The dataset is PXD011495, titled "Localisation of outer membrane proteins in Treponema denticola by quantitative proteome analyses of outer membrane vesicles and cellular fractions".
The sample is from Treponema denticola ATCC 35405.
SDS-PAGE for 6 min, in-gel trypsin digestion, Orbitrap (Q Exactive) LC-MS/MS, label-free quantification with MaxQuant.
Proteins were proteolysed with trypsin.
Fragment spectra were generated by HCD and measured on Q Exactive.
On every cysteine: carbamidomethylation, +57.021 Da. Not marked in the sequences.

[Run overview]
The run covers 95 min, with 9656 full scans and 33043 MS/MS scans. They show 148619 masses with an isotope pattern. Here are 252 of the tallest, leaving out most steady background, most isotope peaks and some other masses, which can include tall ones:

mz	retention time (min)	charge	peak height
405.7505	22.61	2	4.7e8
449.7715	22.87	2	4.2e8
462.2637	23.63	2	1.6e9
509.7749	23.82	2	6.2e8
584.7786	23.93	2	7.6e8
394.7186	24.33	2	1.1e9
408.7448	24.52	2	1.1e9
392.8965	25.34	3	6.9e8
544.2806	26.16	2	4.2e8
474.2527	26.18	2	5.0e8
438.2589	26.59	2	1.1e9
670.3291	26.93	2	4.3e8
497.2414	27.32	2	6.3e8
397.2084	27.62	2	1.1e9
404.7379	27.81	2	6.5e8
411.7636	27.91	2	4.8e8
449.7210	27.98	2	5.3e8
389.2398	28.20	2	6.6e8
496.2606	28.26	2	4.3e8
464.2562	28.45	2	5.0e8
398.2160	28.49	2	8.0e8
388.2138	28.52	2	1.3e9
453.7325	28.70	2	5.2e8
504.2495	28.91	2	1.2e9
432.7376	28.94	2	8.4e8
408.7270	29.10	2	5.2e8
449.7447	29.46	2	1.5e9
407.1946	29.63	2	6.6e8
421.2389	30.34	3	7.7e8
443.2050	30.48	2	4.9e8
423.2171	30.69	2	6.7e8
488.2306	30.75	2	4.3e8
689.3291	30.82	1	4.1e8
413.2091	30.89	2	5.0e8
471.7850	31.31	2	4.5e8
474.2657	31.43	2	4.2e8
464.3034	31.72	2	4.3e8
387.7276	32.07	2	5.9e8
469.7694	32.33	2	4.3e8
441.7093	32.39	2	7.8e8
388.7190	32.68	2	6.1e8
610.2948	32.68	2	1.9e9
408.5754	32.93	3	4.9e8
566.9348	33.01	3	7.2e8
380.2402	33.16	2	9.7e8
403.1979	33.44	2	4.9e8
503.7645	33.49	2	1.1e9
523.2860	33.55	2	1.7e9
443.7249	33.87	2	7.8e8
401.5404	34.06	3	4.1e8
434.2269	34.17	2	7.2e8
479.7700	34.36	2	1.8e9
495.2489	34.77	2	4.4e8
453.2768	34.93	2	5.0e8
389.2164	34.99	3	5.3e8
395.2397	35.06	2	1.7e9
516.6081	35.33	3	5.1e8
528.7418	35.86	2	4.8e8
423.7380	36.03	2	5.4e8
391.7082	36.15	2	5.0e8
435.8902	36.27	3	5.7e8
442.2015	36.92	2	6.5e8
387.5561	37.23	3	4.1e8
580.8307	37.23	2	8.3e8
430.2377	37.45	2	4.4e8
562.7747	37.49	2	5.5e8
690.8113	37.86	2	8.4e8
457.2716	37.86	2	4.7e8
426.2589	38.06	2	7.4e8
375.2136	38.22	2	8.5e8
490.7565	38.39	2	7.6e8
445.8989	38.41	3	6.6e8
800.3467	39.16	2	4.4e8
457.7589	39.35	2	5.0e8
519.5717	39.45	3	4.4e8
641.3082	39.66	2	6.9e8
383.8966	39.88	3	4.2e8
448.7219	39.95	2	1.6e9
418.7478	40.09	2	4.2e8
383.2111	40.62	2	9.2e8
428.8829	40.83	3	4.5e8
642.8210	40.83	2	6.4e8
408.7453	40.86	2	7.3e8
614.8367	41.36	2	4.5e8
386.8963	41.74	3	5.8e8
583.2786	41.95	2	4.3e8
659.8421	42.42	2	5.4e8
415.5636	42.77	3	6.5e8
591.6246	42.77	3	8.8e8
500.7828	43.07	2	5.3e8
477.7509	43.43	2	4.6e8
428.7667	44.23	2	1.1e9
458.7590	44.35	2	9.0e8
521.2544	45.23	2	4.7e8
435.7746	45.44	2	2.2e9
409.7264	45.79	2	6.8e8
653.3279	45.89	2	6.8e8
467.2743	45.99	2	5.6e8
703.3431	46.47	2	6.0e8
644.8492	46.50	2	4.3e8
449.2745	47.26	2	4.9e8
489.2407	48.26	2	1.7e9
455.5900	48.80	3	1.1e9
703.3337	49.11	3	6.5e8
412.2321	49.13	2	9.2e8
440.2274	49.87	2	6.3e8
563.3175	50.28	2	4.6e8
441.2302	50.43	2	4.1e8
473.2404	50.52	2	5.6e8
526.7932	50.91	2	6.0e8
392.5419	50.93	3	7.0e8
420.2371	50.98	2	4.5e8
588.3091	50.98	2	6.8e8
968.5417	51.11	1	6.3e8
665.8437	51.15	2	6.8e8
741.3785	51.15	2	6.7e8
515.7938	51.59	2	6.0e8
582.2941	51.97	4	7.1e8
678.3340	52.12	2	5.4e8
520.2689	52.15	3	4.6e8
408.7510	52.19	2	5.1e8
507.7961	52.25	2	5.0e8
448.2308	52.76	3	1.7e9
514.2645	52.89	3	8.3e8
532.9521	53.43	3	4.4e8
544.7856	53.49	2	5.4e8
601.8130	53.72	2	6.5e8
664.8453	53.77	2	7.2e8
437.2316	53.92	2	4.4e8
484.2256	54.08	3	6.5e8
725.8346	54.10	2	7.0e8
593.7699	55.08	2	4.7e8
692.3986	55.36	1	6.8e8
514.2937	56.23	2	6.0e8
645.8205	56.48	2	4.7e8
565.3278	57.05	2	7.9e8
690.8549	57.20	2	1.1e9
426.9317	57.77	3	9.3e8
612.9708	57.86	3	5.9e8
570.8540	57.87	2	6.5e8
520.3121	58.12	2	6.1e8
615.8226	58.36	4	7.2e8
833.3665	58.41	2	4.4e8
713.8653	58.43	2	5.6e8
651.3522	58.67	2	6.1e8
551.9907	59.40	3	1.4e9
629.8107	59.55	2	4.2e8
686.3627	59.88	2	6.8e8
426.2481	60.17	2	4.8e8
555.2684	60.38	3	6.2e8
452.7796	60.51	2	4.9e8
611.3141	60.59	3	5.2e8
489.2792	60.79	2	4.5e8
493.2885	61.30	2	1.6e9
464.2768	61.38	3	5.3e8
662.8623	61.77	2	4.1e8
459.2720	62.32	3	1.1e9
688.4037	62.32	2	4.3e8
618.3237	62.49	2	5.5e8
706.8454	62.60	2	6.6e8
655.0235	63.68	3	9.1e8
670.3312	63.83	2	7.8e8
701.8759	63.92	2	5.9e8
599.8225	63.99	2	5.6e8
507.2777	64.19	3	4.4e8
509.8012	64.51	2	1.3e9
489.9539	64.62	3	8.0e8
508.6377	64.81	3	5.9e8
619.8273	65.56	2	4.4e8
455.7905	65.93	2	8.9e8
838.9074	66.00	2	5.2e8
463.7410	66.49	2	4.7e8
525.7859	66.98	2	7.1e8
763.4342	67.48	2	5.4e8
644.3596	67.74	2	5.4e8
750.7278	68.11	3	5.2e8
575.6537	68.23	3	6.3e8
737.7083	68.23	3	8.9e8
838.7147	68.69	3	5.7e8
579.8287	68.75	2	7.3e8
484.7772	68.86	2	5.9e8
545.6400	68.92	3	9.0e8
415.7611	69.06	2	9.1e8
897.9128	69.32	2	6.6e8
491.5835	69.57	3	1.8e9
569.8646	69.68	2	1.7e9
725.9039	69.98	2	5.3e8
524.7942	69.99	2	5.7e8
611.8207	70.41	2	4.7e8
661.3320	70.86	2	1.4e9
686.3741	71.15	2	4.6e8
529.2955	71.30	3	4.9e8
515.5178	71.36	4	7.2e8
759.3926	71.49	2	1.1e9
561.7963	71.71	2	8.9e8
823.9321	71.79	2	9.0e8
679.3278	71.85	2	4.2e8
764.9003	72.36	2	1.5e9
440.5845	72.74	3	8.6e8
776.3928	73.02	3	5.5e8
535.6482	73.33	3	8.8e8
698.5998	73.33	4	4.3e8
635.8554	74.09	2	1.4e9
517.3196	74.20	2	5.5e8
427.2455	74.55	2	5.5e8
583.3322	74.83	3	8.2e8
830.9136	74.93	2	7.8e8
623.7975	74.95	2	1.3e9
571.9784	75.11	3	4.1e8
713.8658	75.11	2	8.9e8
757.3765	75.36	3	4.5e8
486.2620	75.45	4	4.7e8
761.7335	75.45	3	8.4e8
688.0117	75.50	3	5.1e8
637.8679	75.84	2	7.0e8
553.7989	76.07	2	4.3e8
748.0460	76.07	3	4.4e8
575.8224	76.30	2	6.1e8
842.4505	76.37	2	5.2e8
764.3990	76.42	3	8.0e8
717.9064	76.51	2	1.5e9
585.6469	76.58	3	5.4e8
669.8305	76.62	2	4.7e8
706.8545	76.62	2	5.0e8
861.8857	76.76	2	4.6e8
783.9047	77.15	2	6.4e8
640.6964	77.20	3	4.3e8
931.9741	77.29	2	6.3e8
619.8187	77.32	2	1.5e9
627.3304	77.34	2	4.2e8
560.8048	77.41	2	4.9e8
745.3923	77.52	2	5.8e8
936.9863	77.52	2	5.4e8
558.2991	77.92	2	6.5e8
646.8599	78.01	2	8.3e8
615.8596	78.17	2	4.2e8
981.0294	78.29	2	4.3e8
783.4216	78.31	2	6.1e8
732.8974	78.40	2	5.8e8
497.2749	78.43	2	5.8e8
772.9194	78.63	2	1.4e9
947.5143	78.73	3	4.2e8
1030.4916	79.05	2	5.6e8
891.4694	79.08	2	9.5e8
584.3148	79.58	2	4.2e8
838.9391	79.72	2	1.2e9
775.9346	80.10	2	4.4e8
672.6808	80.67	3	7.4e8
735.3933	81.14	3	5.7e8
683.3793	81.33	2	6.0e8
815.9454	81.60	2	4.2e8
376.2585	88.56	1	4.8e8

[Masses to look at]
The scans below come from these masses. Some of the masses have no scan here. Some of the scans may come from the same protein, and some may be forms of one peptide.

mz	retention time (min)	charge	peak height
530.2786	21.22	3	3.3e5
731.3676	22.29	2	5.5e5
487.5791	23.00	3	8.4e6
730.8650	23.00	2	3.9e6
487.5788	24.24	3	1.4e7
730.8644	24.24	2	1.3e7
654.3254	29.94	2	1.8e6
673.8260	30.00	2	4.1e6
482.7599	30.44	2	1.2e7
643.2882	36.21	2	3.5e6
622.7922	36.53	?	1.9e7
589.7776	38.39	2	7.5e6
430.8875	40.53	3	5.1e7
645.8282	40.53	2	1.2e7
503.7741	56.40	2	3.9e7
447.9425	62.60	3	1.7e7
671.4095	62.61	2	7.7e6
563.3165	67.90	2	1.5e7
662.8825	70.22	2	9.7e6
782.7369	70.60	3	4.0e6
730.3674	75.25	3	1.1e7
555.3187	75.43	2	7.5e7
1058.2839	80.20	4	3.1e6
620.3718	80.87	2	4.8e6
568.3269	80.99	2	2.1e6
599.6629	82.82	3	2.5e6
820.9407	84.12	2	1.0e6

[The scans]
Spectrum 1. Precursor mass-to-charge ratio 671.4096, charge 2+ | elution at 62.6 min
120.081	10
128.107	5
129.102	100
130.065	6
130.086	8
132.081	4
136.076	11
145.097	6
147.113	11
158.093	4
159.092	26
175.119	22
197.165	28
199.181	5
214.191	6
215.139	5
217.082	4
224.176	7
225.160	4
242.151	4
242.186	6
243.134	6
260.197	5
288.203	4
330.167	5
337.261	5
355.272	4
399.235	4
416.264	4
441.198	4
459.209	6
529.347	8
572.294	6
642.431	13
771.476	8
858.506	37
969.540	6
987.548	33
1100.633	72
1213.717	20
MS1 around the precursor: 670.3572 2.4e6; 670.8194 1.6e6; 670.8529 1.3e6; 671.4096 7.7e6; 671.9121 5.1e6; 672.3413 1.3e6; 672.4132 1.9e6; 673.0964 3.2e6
Best hit: KILESEIIQLR
How sure: 99%
Alternative assignments: none in contention
Peak labels:
158.093 y1-NH3
175.119 y1
214.191 a2
215.139 internal-LE-CO
217.082 internal-ES
224.176 b2-H2O
225.160 b2-NH3
242.151 internal-IQ
242.186 b2
243.134 internal-LE
288.203 y2
330.167 internal-LES
337.261 b3-H2O
355.272 b3
399.235 y3-NH3
416.264 y3
459.209 internal-LESE
529.347 y4
642.431 y5
771.476 y6
858.506 y7
969.540 y8-H2O
987.548 y8
1100.633 y9
1213.717 y10

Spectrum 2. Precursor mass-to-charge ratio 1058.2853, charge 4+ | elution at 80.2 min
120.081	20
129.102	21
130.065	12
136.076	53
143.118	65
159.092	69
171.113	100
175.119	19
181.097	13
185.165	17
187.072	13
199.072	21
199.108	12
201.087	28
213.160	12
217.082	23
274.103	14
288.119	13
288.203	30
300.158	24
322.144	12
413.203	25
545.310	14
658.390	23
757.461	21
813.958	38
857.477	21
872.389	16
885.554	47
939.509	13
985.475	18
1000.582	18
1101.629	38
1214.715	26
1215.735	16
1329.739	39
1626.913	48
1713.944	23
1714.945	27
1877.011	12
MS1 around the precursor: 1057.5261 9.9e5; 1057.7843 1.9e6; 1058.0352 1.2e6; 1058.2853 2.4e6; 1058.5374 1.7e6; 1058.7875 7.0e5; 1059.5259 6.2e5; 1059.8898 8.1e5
Best hit: VAESEGYTMVLSYEHNAGIIWYSPTVDITDKVIQELR as its M+3 isotope
How sure: 85%
Alternative assignments: none in contention
Peak labels:
136.076 imm Y
143.118 a2
159.092 imm W
171.113 b2
175.119 y1
181.097 internal-PT-H2O
185.165 internal-VL-CO
187.072 internal-EG
199.072 internal-ES-H2O
199.108 internal-PT
201.087 internal-AE
213.160 internal-VL
217.082 internal-ES
274.103 internal-SEG
288.119 internal-AES
288.203 y2
300.158 b3
322.144 internal-GYT
413.203 internal-PTVD
545.310 y4
658.390 y5
757.461 y6
813.958 y14++
857.477 y15++
885.554 y7
1000.582 y8
1101.629 y9
1214.715 y10
1329.739 y11
1626.913 y14
1713.944 y15
1714.945 y15 M+1
1877.011 y16

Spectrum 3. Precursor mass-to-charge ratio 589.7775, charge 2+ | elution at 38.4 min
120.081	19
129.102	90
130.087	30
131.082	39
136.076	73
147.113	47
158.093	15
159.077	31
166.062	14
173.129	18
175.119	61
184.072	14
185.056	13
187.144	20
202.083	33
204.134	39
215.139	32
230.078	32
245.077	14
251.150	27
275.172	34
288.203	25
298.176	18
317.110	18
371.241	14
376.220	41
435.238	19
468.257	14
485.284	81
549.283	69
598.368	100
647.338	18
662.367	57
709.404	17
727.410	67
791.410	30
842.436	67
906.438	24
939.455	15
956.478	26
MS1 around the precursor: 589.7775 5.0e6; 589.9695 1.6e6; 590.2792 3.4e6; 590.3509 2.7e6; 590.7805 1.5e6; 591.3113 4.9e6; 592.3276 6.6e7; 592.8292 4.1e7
Best hit: ASNDELNM[+15.9949]LR
How sure: 99%
Alternative assignments: none in contention
Peak labels:
131.082 a2
158.093 y1-NH3
159.077 b2
175.119 y1
288.203 y2
317.110 internal-SND
371.241 y3-CH4SO
435.238 y3
485.284 y4-CH4SO
549.283 y4
598.368 y5-CH4SO
662.367 y5
727.410 y6-CH4SO
791.410 y6
842.436 y7-CH4SO
906.438 y7
956.478 y8-CH4SO

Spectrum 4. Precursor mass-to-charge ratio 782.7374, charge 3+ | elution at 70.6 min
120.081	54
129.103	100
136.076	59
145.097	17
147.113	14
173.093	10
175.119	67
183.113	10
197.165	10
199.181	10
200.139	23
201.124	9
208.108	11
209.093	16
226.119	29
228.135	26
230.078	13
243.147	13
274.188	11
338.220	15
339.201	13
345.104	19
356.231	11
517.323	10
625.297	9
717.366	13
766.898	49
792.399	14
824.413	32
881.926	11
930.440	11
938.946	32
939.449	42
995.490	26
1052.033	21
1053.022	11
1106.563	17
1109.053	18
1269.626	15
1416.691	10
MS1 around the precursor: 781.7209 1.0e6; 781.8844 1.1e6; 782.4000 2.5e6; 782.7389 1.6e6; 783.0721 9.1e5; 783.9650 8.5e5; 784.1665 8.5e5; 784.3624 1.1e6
Best hit: KNLINDDVFYSNLYESVRR as its M+1 isotope
How sure: 99%
Alternative assignments: none in contention
Peak labels:
120.081 imm F
136.076 imm Y
175.119 y1
200.139 internal-NL-CO
226.119 b2-NH3
228.135 internal-NL
230.078 internal-ND
243.147 b2
338.220 b3-H2O
339.201 b3-NH3
345.104 internal-NDD
356.231 b3
517.323 y4
717.366 y11++
766.898 y12++
792.399 y6-NH3
824.413 y13++
881.926 y14++
930.440 y15-NH3++
938.946 y15++
939.449 y15++ M+1
995.490 y16++
1052.033 y17++
1106.563 y9-NH3
1109.053 y18++
1269.626 y10-NH3
1416.691 y11-NH3

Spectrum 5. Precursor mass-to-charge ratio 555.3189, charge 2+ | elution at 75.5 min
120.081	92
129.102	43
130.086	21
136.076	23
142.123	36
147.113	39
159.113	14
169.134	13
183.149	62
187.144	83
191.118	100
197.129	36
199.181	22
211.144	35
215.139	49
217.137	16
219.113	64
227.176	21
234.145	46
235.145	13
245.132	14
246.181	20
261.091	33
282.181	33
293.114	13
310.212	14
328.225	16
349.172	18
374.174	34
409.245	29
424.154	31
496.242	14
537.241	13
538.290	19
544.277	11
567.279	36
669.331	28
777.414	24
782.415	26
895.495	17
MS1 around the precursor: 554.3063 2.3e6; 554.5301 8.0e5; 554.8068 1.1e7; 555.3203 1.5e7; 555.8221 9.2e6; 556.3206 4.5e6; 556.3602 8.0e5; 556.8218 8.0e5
Best hit: ITLLMEYVK
How sure: 99%
Alternative assignments: none in contention
Peak labels:
129.102 y1-H2O
130.086 y1-NH3
136.076 imm Y
147.113 y1
187.144 a2
197.129 b2-H2O
215.139 b2
246.181 y2
310.212 b3-H2O
328.225 b3
374.174 internal-LME
409.245 y3
424.154 internal-MEY
537.241 internal-LMEY
538.290 y4
669.331 y5
782.415 y6
895.495 y7

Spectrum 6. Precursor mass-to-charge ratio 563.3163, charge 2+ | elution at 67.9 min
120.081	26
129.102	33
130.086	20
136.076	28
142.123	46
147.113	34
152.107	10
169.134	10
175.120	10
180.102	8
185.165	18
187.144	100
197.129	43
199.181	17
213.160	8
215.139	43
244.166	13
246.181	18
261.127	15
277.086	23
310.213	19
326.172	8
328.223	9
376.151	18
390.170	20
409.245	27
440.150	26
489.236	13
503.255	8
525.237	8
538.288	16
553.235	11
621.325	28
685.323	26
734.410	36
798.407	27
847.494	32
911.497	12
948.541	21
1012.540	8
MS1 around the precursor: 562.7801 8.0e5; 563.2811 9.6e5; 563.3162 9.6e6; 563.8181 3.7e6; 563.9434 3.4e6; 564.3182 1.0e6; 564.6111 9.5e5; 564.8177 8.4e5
Compared with scan 5, this peptide measures about 15.99 Da heavier. Shared peaks include that scan's b2, b3, y1, y2, y3 and y4. Moved by the same mass: that scan's y5 to 685.323, y6 to 798.407, y7 to 911.497.
Best hit: ITLLM[+15.9949]EYVK
How sure: 99%
Alternative assignments: none in contention
Peak labels:
129.102 y1-H2O
130.086 y1-NH3
136.076 imm Y
147.113 y1
187.144 a2
197.129 b2-H2O
215.139 b2
246.181 y2
261.127 internal-LM[+15.9949]
277.086 internal-M[+15.9949]E
310.213 b3-H2O
328.223 b3
390.170 internal-LM[+15.9949]E
409.245 y3
440.150 internal-M[+15.9949]EY
503.255 internal-LLM[+15.9949]E
538.288 y4
553.235 internal-LM[+15.9949]EY
621.325 y5-CH4SO
685.323 y5
734.410 y6-CH4SO
798.407 y6
847.494 y7-CH4SO
911.497 y7
948.541 y8-CH4SO
1012.540 y8

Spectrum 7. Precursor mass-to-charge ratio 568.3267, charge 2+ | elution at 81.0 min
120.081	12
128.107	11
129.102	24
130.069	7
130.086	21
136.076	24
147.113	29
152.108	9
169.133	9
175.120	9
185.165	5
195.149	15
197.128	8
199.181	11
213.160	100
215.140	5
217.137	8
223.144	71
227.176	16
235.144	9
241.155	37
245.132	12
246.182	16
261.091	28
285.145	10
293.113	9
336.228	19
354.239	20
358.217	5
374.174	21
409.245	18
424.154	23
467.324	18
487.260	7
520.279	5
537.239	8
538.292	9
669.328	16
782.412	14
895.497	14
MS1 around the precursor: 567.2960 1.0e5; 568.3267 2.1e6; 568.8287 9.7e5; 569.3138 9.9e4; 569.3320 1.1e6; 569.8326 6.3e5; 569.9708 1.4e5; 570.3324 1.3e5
Relative to scan 5, this peptide measures about 26.02 Da heavier. Recurring here: scan 5's y1, y2, y3, y4, y5, y6 and y7. Shifted by that mass: that scan's b2 to 241.155, b3 to 354.239.
Best hit: [+26.0157]-ITLLMEYVK
How sure: 90%
Alternative assignments: none in contention
Peak labels:
129.102 y1-H2O
130.086 y1-NH3
136.076 imm Y
147.113 y1
197.128 internal-TL-H2O
199.181 internal-LL-CO
213.160 a2
215.140 internal-TL
217.137 internal-LM-CO
223.144 b2-H2O
227.176 internal-LL
241.155 b2
245.132 internal-LM
246.182 y2
261.091 internal-ME
293.113 internal-EY
336.228 b3-H2O
354.239 b3
358.217 internal-LLM
374.174 internal-LME
409.245 y3
424.154 internal-MEY
467.324 b4
487.260 internal-LLME
520.279 y4-H2O
537.239 internal-LMEY
538.292 y4
669.328 y5
782.412 y6
895.497 y7

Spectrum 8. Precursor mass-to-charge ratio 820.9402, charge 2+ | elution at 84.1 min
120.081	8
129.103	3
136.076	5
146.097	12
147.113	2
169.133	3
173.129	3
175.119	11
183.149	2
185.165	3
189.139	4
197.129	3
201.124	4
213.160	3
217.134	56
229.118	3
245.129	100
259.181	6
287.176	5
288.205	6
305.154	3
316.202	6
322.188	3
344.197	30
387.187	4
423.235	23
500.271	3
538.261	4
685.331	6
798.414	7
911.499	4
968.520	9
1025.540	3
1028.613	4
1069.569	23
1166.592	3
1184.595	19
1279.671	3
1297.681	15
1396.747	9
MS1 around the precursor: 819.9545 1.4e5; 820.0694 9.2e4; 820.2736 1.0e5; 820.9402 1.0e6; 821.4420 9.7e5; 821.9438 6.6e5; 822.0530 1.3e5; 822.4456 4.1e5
Best hit: [+26.0157]-FAVIDTGLIFDTFR
How sure: 85%
Alternative assignments: none in contention
Peak labels:
120.081 imm F
146.097 a1
175.119 y1
185.165 internal-VI-CO
201.124 internal-ID-CO
213.160 internal-VI
217.134 a2
229.118 internal-ID
245.129 b2
316.202 a3
322.188 y2
344.197 b3
387.187 internal-IDTG
423.235 y3
538.261 y4
685.331 y5
798.414 y6
911.499 y7
968.520 y8
1069.569 y9
1166.592 y10-H2O
1184.595 y10
1279.671 y11-H2O
1297.681 y11
1396.747 y12

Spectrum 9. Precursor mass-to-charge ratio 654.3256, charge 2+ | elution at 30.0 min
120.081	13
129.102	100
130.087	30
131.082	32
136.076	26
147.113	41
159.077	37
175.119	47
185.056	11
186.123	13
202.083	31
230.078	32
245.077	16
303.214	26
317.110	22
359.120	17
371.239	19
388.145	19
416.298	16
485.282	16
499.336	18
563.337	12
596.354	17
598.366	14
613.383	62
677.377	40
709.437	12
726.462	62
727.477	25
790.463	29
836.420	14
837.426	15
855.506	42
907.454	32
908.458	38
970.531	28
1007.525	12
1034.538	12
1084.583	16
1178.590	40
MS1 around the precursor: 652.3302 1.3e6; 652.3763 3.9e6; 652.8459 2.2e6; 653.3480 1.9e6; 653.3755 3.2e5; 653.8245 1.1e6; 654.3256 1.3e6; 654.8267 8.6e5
Best hit: ASNDELNM[+15.9949]LRK as its M+1 isotope
How sure: 99%
Alternative assignments: none in contention
Peak labels:
129.102 y1-H2O
130.087 y1-NH3
131.082 a2
147.113 y1
159.077 b2
303.214 y2
317.110 internal-SND
359.120 internal-NDE
388.145 b4
416.298 y3
499.336 y4-CH4SO
563.337 y4
613.383 y5-CH4SO
677.377 y5
726.462 y6-CH4SO
790.463 y6
855.506 y7-CH4SO
970.531 y8-CH4SO
1034.538 y8
1084.583 y9-CH4SO

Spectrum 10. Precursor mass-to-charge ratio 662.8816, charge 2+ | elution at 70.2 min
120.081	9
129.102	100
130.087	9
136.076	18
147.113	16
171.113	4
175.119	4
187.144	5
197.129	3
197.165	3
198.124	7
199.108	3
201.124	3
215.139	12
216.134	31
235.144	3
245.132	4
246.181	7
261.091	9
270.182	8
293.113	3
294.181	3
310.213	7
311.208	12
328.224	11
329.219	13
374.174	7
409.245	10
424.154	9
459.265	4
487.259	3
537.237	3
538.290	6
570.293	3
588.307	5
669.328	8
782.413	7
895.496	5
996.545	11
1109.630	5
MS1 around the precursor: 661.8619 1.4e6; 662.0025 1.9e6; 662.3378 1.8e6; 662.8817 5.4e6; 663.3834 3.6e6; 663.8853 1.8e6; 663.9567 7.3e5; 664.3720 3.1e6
Relative to scan 5, the neutral mass is about 215.13 Da heavier. Shared peaks include that scan's y1, y2, y3, y4, y5, y6 and y7.
Best hit: SKITLLMEYVK
How sure: 99%
Alternative assignments: none in contention
Peak labels:
129.102 y1-H2O
130.087 y1-NH3
136.076 imm Y
147.113 y1
187.144 internal-IT-CO
197.129 internal-IT-H2O
198.124 b2-H2O
199.108 b2-NH3
215.139 internal-IT
216.134 b2
245.132 internal-LM
246.181 y2
261.091 internal-ME
293.113 internal-EY
310.213 internal-ITL-H2O
311.208 b3-H2O
328.224 internal-ITL
329.219 b3
374.174 internal-LME
409.245 y3
424.154 internal-MEY
459.265 internal-TLLM
487.259 internal-LLME
537.237 internal-LMEY
538.290 y4
669.328 y5
782.413 y6
895.496 y7
996.545 y8
1109.630 y9

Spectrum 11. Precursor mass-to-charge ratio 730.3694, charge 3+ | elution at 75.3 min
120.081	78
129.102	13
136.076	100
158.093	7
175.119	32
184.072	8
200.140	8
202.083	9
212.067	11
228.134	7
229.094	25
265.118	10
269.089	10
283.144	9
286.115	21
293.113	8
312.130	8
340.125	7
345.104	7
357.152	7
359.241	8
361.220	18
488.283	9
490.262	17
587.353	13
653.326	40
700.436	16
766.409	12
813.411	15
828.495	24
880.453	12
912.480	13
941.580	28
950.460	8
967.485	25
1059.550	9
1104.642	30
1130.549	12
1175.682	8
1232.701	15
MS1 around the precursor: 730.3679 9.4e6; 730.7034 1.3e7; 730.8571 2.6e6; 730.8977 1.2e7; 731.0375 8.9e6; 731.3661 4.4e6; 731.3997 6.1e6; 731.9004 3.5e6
Best hit: KNLINDDVFYSNLYESVR
How sure: 99%
Alternative assignments: none in contention
Peak labels:
120.081 imm F
136.076 imm Y
158.093 y1-NH3
175.119 y1
184.072 internal-SN-H2O
200.140 internal-NL-CO
202.083 internal-SN
228.134 internal-NL
265.118 internal-YE-CO
293.113 internal-YE
345.104 internal-NDD
361.220 y3
490.262 y4
653.326 y5
766.409 y6
813.411 b7
880.453 y7
912.480 b8
950.460 y8-NH3
967.485 y8
1059.550 b9
1130.549 y9

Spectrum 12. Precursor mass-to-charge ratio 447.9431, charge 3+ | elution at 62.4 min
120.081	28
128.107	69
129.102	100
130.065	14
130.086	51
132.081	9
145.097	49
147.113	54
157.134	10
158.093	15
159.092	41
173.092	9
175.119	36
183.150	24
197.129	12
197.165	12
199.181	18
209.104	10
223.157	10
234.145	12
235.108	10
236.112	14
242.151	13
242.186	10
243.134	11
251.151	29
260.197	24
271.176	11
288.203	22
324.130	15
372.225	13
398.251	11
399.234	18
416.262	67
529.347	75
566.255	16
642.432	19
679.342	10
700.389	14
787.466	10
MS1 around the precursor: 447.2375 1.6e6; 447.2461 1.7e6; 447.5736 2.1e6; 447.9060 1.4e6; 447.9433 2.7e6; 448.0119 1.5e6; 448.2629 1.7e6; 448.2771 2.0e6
Same neutral mass as scan 1, in a different charge state and at about the same time. Recurring here: that scan's b2, y1, y2, y3, y4 and y5.
Best hit: KILESEIIQLR
How sure: 99%
Alternative assignments: none in contention
Peak labels:
158.093 y1-NH3
175.119 y1
234.145 b4-NH3++
242.186 b2
271.176 y2-NH3
288.203 y2
398.251 y3-H2O
399.234 y3-NH3
416.262 y3
529.347 y4
642.432 y5
700.389 b6

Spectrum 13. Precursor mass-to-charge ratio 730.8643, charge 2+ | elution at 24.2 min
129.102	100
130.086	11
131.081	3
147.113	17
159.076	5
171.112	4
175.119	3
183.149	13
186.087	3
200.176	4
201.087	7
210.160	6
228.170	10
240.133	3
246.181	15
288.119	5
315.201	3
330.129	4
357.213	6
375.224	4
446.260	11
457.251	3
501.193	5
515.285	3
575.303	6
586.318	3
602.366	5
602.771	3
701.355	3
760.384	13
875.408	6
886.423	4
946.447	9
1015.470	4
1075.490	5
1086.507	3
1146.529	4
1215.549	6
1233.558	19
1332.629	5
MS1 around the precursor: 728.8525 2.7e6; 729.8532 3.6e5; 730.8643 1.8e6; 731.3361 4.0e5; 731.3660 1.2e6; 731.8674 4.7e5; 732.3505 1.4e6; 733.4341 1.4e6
Best hit: KVSAEADGQEAEVK
How sure: 99%
Alternative assignments: none in contention
Peak labels:
129.102 y1-H2O
130.086 y1-NH3
131.081 internal-SA-CO
147.113 y1
159.076 internal-SA
186.087 internal-GQ
200.176 a2
201.087 internal-AE
210.160 b2-H2O
228.170 b2
246.181 y2
288.119 internal-SAE
315.201 b3
330.129 internal-EAE
357.213 y3-H2O
375.224 y3
446.260 y4
515.285 b5
575.303 y5
586.318 b6
760.384 y7
875.408 y8
886.423 b9
946.447 y9
1015.470 b10
1075.490 y10
1086.507 b11
1146.529 y11
1215.549 b12
1233.558 y12
1332.629 y13

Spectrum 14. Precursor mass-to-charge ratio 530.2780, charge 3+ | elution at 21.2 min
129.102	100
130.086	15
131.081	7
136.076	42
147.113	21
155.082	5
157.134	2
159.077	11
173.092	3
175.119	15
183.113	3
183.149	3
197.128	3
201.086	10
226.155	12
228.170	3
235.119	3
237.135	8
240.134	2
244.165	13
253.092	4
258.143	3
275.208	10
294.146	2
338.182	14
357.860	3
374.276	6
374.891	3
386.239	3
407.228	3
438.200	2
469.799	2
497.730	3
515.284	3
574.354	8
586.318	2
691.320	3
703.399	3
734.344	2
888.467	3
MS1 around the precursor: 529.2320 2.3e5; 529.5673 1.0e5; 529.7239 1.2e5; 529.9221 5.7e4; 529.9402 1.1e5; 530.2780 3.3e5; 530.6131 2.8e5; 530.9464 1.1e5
Relative to scan 13, the neutral mass is about 128.10 Da heavier. Recurring here: scan 13's b2, b5, b6 and y1. Shifted by that mass: that scan's y2 to 374.276 (y3 here), y4 to 574.354 (y5 here), y5 to 703.399 (y6 here), y7 to 888.467 (y8 here).
Best hit: KVSAEADGQEAEVKK
How sure: 99%
Alternative assignments: none in contention
Peak labels:
129.102 y1-H2O
130.086 y1-NH3
147.113 y1
228.170 b2
258.143 b5++
275.208 y2
374.276 y3
386.239 b4
407.228 y7-H2O++
515.284 b5
574.354 y5
586.318 b6
703.399 y6
888.467 y8

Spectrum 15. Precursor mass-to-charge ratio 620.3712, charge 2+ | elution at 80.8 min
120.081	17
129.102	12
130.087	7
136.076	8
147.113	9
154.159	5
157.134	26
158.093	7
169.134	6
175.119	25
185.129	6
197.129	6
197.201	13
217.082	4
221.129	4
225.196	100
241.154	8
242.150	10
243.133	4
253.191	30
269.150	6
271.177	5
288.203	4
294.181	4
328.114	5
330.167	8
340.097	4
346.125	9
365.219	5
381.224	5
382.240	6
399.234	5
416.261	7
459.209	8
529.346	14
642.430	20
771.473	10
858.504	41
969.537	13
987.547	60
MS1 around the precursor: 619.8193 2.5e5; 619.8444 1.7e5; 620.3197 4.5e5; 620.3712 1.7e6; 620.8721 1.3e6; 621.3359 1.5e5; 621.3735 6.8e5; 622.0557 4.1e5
Against scan 1, this peptide measures about 102.08 Da lighter. Shared peaks include scan 1's y1, y2, y3, y4, y5, y6, y7 and y8. Shifted by that mass: scan 1's b3 to 253.191 (b2 here).
Best hit: [+26.0157]-ILESEIIQLR
How sure: 80%
Alternative assignments: none in contention
Peak labels:
158.093 y1-NH3
175.119 y1
217.082 internal-ES
225.196 a2
242.150 internal-IQ
243.133 internal-LE
253.191 b2
271.177 y2-NH3
288.203 y2
328.114 internal-ESE-H2O
330.167 internal-LES
346.125 internal-ESE
399.234 y3-NH3
416.261 y3
459.209 internal-LESE
529.346 y4
642.430 y5
771.473 y6
858.504 y7
969.537 y8-H2O
987.547 y8

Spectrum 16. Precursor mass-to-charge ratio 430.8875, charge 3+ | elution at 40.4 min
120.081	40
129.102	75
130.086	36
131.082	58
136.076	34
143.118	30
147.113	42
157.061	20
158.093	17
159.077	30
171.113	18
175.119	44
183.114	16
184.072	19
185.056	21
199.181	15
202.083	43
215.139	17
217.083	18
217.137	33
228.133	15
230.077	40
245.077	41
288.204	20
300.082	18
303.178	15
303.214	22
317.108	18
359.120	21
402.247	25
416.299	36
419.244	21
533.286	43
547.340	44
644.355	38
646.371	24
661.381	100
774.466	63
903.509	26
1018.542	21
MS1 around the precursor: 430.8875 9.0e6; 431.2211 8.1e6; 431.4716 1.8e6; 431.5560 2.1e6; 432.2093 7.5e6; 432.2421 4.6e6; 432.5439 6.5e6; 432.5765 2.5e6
Relative to scan 3, the neutral mass is about 112.10 Da heavier. The peaks in common include scan 3's b2. Moved by the same mass: that scan's y3 to 547.340 (y4 here), y4 to 661.381 (y5 here), y5 to 774.466 (y6 here), y6 to 903.509 (y7 here), y7 to 1018.542 (y8 here).
Best hit: ASNDELNMLRK
How sure: 99%
Alternative assignments: none in contention
Peak labels:
129.102 y1-H2O
130.086 y1-NH3
131.082 a2
147.113 y1
159.077 b2
184.072 internal-SN-H2O
202.083 internal-SN
217.083 internal-DE-CO
228.133 internal-LN
230.077 internal-ND
245.077 internal-DE
303.214 y2
317.108 internal-SND
359.120 internal-NDE
416.299 y3
547.340 y4
644.355 y5-NH3
661.381 y5
774.466 y6
903.509 y7
1018.542 y8

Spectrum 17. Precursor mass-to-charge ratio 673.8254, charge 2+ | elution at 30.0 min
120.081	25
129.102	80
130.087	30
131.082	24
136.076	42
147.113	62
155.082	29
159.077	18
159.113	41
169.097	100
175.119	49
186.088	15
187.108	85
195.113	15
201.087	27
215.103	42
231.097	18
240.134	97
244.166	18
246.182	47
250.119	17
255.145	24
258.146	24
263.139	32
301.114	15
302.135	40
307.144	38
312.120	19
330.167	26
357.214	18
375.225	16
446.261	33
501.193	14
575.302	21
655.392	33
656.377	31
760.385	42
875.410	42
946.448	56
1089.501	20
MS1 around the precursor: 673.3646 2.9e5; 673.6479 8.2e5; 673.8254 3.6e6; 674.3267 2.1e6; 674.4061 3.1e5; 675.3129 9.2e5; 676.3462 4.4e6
Relative to scan 13, this peptide measures about 114.08 Da lighter. Recurring here: that scan's y1, y2, y3, y4, y5, y7, y8 and y9.
Best hit: VSAE[+14.0157]ADGQEAEVK
How sure: 90%
Alternative assignments: none in contention
Peak labels:
129.102 y1-H2O
130.087 y1-NH3
131.082 internal-SA-CO
147.113 y1
159.077 internal-SA
159.113 a2
169.097 b2-H2O
186.088 internal-GQ
187.108 b2
201.087 internal-EA
215.103 internal-AE[+14.0157]
240.134 b3-H2O
246.182 y2
258.146 b3
301.114 internal-DGQ
302.135 internal-SAE[+14.0157]
357.214 y3-H2O
375.225 y3
446.261 y4
575.302 y5
760.385 y7
875.410 y8
946.448 y9
1089.501 y10

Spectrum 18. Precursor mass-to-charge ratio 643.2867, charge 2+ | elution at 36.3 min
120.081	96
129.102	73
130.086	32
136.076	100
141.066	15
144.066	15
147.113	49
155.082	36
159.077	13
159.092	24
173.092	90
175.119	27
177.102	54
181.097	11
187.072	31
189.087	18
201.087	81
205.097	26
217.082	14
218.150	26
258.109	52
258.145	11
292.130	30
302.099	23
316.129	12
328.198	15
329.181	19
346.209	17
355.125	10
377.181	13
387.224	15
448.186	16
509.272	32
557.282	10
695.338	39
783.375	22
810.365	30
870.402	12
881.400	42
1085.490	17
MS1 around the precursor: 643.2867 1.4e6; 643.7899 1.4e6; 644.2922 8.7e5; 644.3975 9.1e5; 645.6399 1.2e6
Best hit: AEGFADGEYQAK
How sure: 99%
Alternative assignments: none in contention
Peak labels:
120.081 imm F
129.102 y1-H2O
130.086 y1-NH3
136.076 imm Y
147.113 y1
159.077 internal-EG-CO
173.092 a2
177.102 internal-GF-CO
187.072 internal-EG
201.087 b2
205.097 internal-GF
218.150 y2
258.109 b3
292.130 internal-YQ
302.099 internal-DGE
328.198 y3-H2O
329.181 y3-NH3
346.209 y3
509.272 y4
695.338 y6
810.365 y7
881.400 y8
1085.490 y10

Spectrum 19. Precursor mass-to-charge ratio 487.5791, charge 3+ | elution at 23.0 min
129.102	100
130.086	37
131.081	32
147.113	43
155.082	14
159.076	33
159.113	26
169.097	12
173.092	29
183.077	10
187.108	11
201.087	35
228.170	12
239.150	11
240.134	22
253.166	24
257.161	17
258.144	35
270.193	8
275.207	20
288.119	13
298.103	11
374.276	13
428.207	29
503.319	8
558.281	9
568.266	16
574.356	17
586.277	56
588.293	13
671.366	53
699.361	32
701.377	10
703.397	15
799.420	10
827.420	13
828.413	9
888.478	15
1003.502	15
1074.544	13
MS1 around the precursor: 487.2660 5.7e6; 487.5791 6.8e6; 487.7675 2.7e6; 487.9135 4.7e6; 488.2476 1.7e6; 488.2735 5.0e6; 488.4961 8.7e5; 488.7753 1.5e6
Relative to scan 14, this peptide measures about 128.10 Da lighter. The peaks in common include that scan's y1, y2, y3, y5, y6 and y8. Moved by the same mass: scan 14's b4 to 258.144 (b3 here).
Best hit: VSAEADGQEAEVKK
How sure: 99%
Alternative assignments: none in contention
Peak labels:
129.102 y1-H2O
130.086 y1-NH3
147.113 y1
159.113 a2
169.097 b2-H2O
187.108 b2
240.134 b3-H2O
258.144 b3
275.207 y2
288.119 internal-SAE
374.276 y3
503.319 y4
574.356 y5
703.397 y6
888.478 y8
1003.502 y9
1074.544 y10

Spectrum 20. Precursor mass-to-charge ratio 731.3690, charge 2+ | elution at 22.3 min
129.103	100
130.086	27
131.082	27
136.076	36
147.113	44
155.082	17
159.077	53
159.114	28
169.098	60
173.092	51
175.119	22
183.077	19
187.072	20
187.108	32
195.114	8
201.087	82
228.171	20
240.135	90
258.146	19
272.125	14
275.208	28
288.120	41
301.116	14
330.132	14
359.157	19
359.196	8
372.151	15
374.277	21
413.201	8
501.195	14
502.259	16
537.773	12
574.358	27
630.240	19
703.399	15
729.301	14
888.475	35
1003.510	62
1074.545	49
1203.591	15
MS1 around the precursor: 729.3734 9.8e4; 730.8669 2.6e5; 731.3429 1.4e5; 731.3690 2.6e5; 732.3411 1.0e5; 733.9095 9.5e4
Best hit: VSAEADGQEAEVKK as its M+1 isotope
How sure: 99%
Alternative assignments: none in contention
Peak labels:
129.103 y1-H2O
130.086 y1-NH3
131.082 internal-SA-CO
147.113 y1
159.077 internal-SA
159.114 a2
169.098 b2-H2O
173.092 internal-AE-CO
183.077 internal-AE-H2O
187.072 internal-AD
187.108 b2
201.087 internal-AE
228.171 internal-VK
240.135 b3-H2O
258.146 b3
272.125 internal-AEA
275.208 y2
288.120 internal-SAE
301.116 internal-DGQ
330.132 internal-EAE
359.157 internal-SAEA
372.151 internal-ADGQ
374.277 y3
502.259 y9++
537.773 y10++
574.358 y5
703.399 y6
888.475 y8
1003.510 y9
1074.545 y10
1203.591 y11

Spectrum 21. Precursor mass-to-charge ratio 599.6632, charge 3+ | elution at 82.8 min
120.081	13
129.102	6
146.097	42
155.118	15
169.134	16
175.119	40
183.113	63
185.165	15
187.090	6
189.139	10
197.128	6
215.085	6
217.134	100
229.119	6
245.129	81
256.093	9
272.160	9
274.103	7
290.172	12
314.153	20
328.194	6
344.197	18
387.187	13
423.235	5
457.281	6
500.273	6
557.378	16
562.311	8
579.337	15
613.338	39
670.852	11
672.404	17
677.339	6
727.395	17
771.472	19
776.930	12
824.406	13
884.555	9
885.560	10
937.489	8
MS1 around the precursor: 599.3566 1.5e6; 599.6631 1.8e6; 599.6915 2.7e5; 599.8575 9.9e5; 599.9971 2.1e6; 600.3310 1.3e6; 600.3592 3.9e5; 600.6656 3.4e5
Best hit: [+26.0157]-FAVIDTGLIFDTFRR
How sure: 40%
Alternative assignments: none in contention
Peak labels:
120.081 imm F
146.097 a1
175.119 y1
217.134 a2
229.119 internal-ID
245.129 b2
256.093 internal-DTG-H2O
272.160 internal-TGL
274.103 internal-DTG
290.172 y4++
344.197 b3
387.187 internal-IDTG
457.281 b4
562.311 y4-NH3
579.337 y4
613.338 y10++
670.852 y11++
677.339 y5-NH3
727.395 y12++
776.930 y13++
824.406 y6-NH3
937.489 y7-NH3

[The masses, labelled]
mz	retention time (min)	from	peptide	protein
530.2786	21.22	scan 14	KVSAEADGQEAEVKK	Outer membrane protein, putative (Q73JH3)
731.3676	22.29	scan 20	VSAEADGQEAEVKK as its M+1 isotope	Outer membrane protein, putative (Q73JH3)
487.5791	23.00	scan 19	VSAEADGQEAEVKK	Outer membrane protein, putative (Q73JH3)
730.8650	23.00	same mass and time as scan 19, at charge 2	VSAEADGQEAEVKK	Outer membrane protein, putative (Q73JH3)
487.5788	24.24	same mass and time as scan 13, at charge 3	KVSAEADGQEAEVK	Outer membrane protein, putative (Q73JH3)
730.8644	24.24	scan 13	KVSAEADGQEAEVK	Outer membrane protein, putative (Q73JH3)
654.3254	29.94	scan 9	ASNDELNM[+15.9949]LRK as its M+1 isotope	Outer membrane protein, putative (Q73JH3)
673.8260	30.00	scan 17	VSAE[+14.0157]ADGQEAEVK	Outer membrane protein, putative (Q73JH3)
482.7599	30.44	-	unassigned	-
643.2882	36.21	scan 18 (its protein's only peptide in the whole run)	AEGFADGEYQAK	Rpn family recombination-promoting nuclease/putative transposase (Q73K09) (rests on one peptide)
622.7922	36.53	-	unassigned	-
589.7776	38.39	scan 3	ASNDELNM[+15.9949]LR	Outer membrane protein, putative (Q73JH3)
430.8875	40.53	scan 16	ASNDELNMLRK	Outer membrane protein, putative (Q73JH3)
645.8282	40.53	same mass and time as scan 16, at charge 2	ASNDELNMLRK	Outer membrane protein, putative (Q73JH3)
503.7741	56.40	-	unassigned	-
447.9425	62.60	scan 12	KILESEIIQLR	Outer membrane protein, putative (Q73JH3)
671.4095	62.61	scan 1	KILESEIIQLR	Outer membrane protein, putative (Q73JH3)
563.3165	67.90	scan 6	ITLLM[+15.9949]EYVK	Outer membrane protein, putative (Q73JH3)
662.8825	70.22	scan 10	SKITLLMEYVK	Outer membrane protein, putative (Q73JH3)
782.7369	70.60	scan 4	KNLINDDVFYSNLYESVRR as its M+1 isotope	Outer membrane protein, putative (Q73JH3)
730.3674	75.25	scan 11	KNLINDDVFYSNLYESVR	Outer membrane protein, putative (Q73JH3)
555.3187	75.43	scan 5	ITLLMEYVK	Outer membrane protein, putative (Q73JH3)
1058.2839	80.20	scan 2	VAESEGYTMVLSYEHNAGIIWYSPTVDITDKVIQELR as its M+3 isotope	Outer membrane protein, putative (Q73JH3)
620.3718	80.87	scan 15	[+26.0157]-ILESEIIQLR (uncertain)	Outer membrane protein, putative (Q73JH3), if the peptide is right
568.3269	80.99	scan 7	[+26.0157]-ITLLMEYVK	Outer membrane protein, putative (Q73JH3)
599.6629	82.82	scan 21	[+26.0157]-FAVIDTGLIFDTFRR (only a guess)	Outer membrane protein, putative (Q73JH3), if the peptide is right
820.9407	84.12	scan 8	[+26.0157]-FAVIDTGLIFDTFR	Outer membrane protein, putative (Q73JH3)

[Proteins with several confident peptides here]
- Scans 1, 2, 3, 4, 5, 6, 7, 8, 9, 10, 11, 12, 13, 14, 16, 17, 19 and 20: 13 peptides of Outer membrane protein, putative (TDE_2602, Q73JH3). These scans cover residues 27-40, 61-71, 74-88 and 95-171 of its 175 residues. Scans 15 and 21 may belong here too.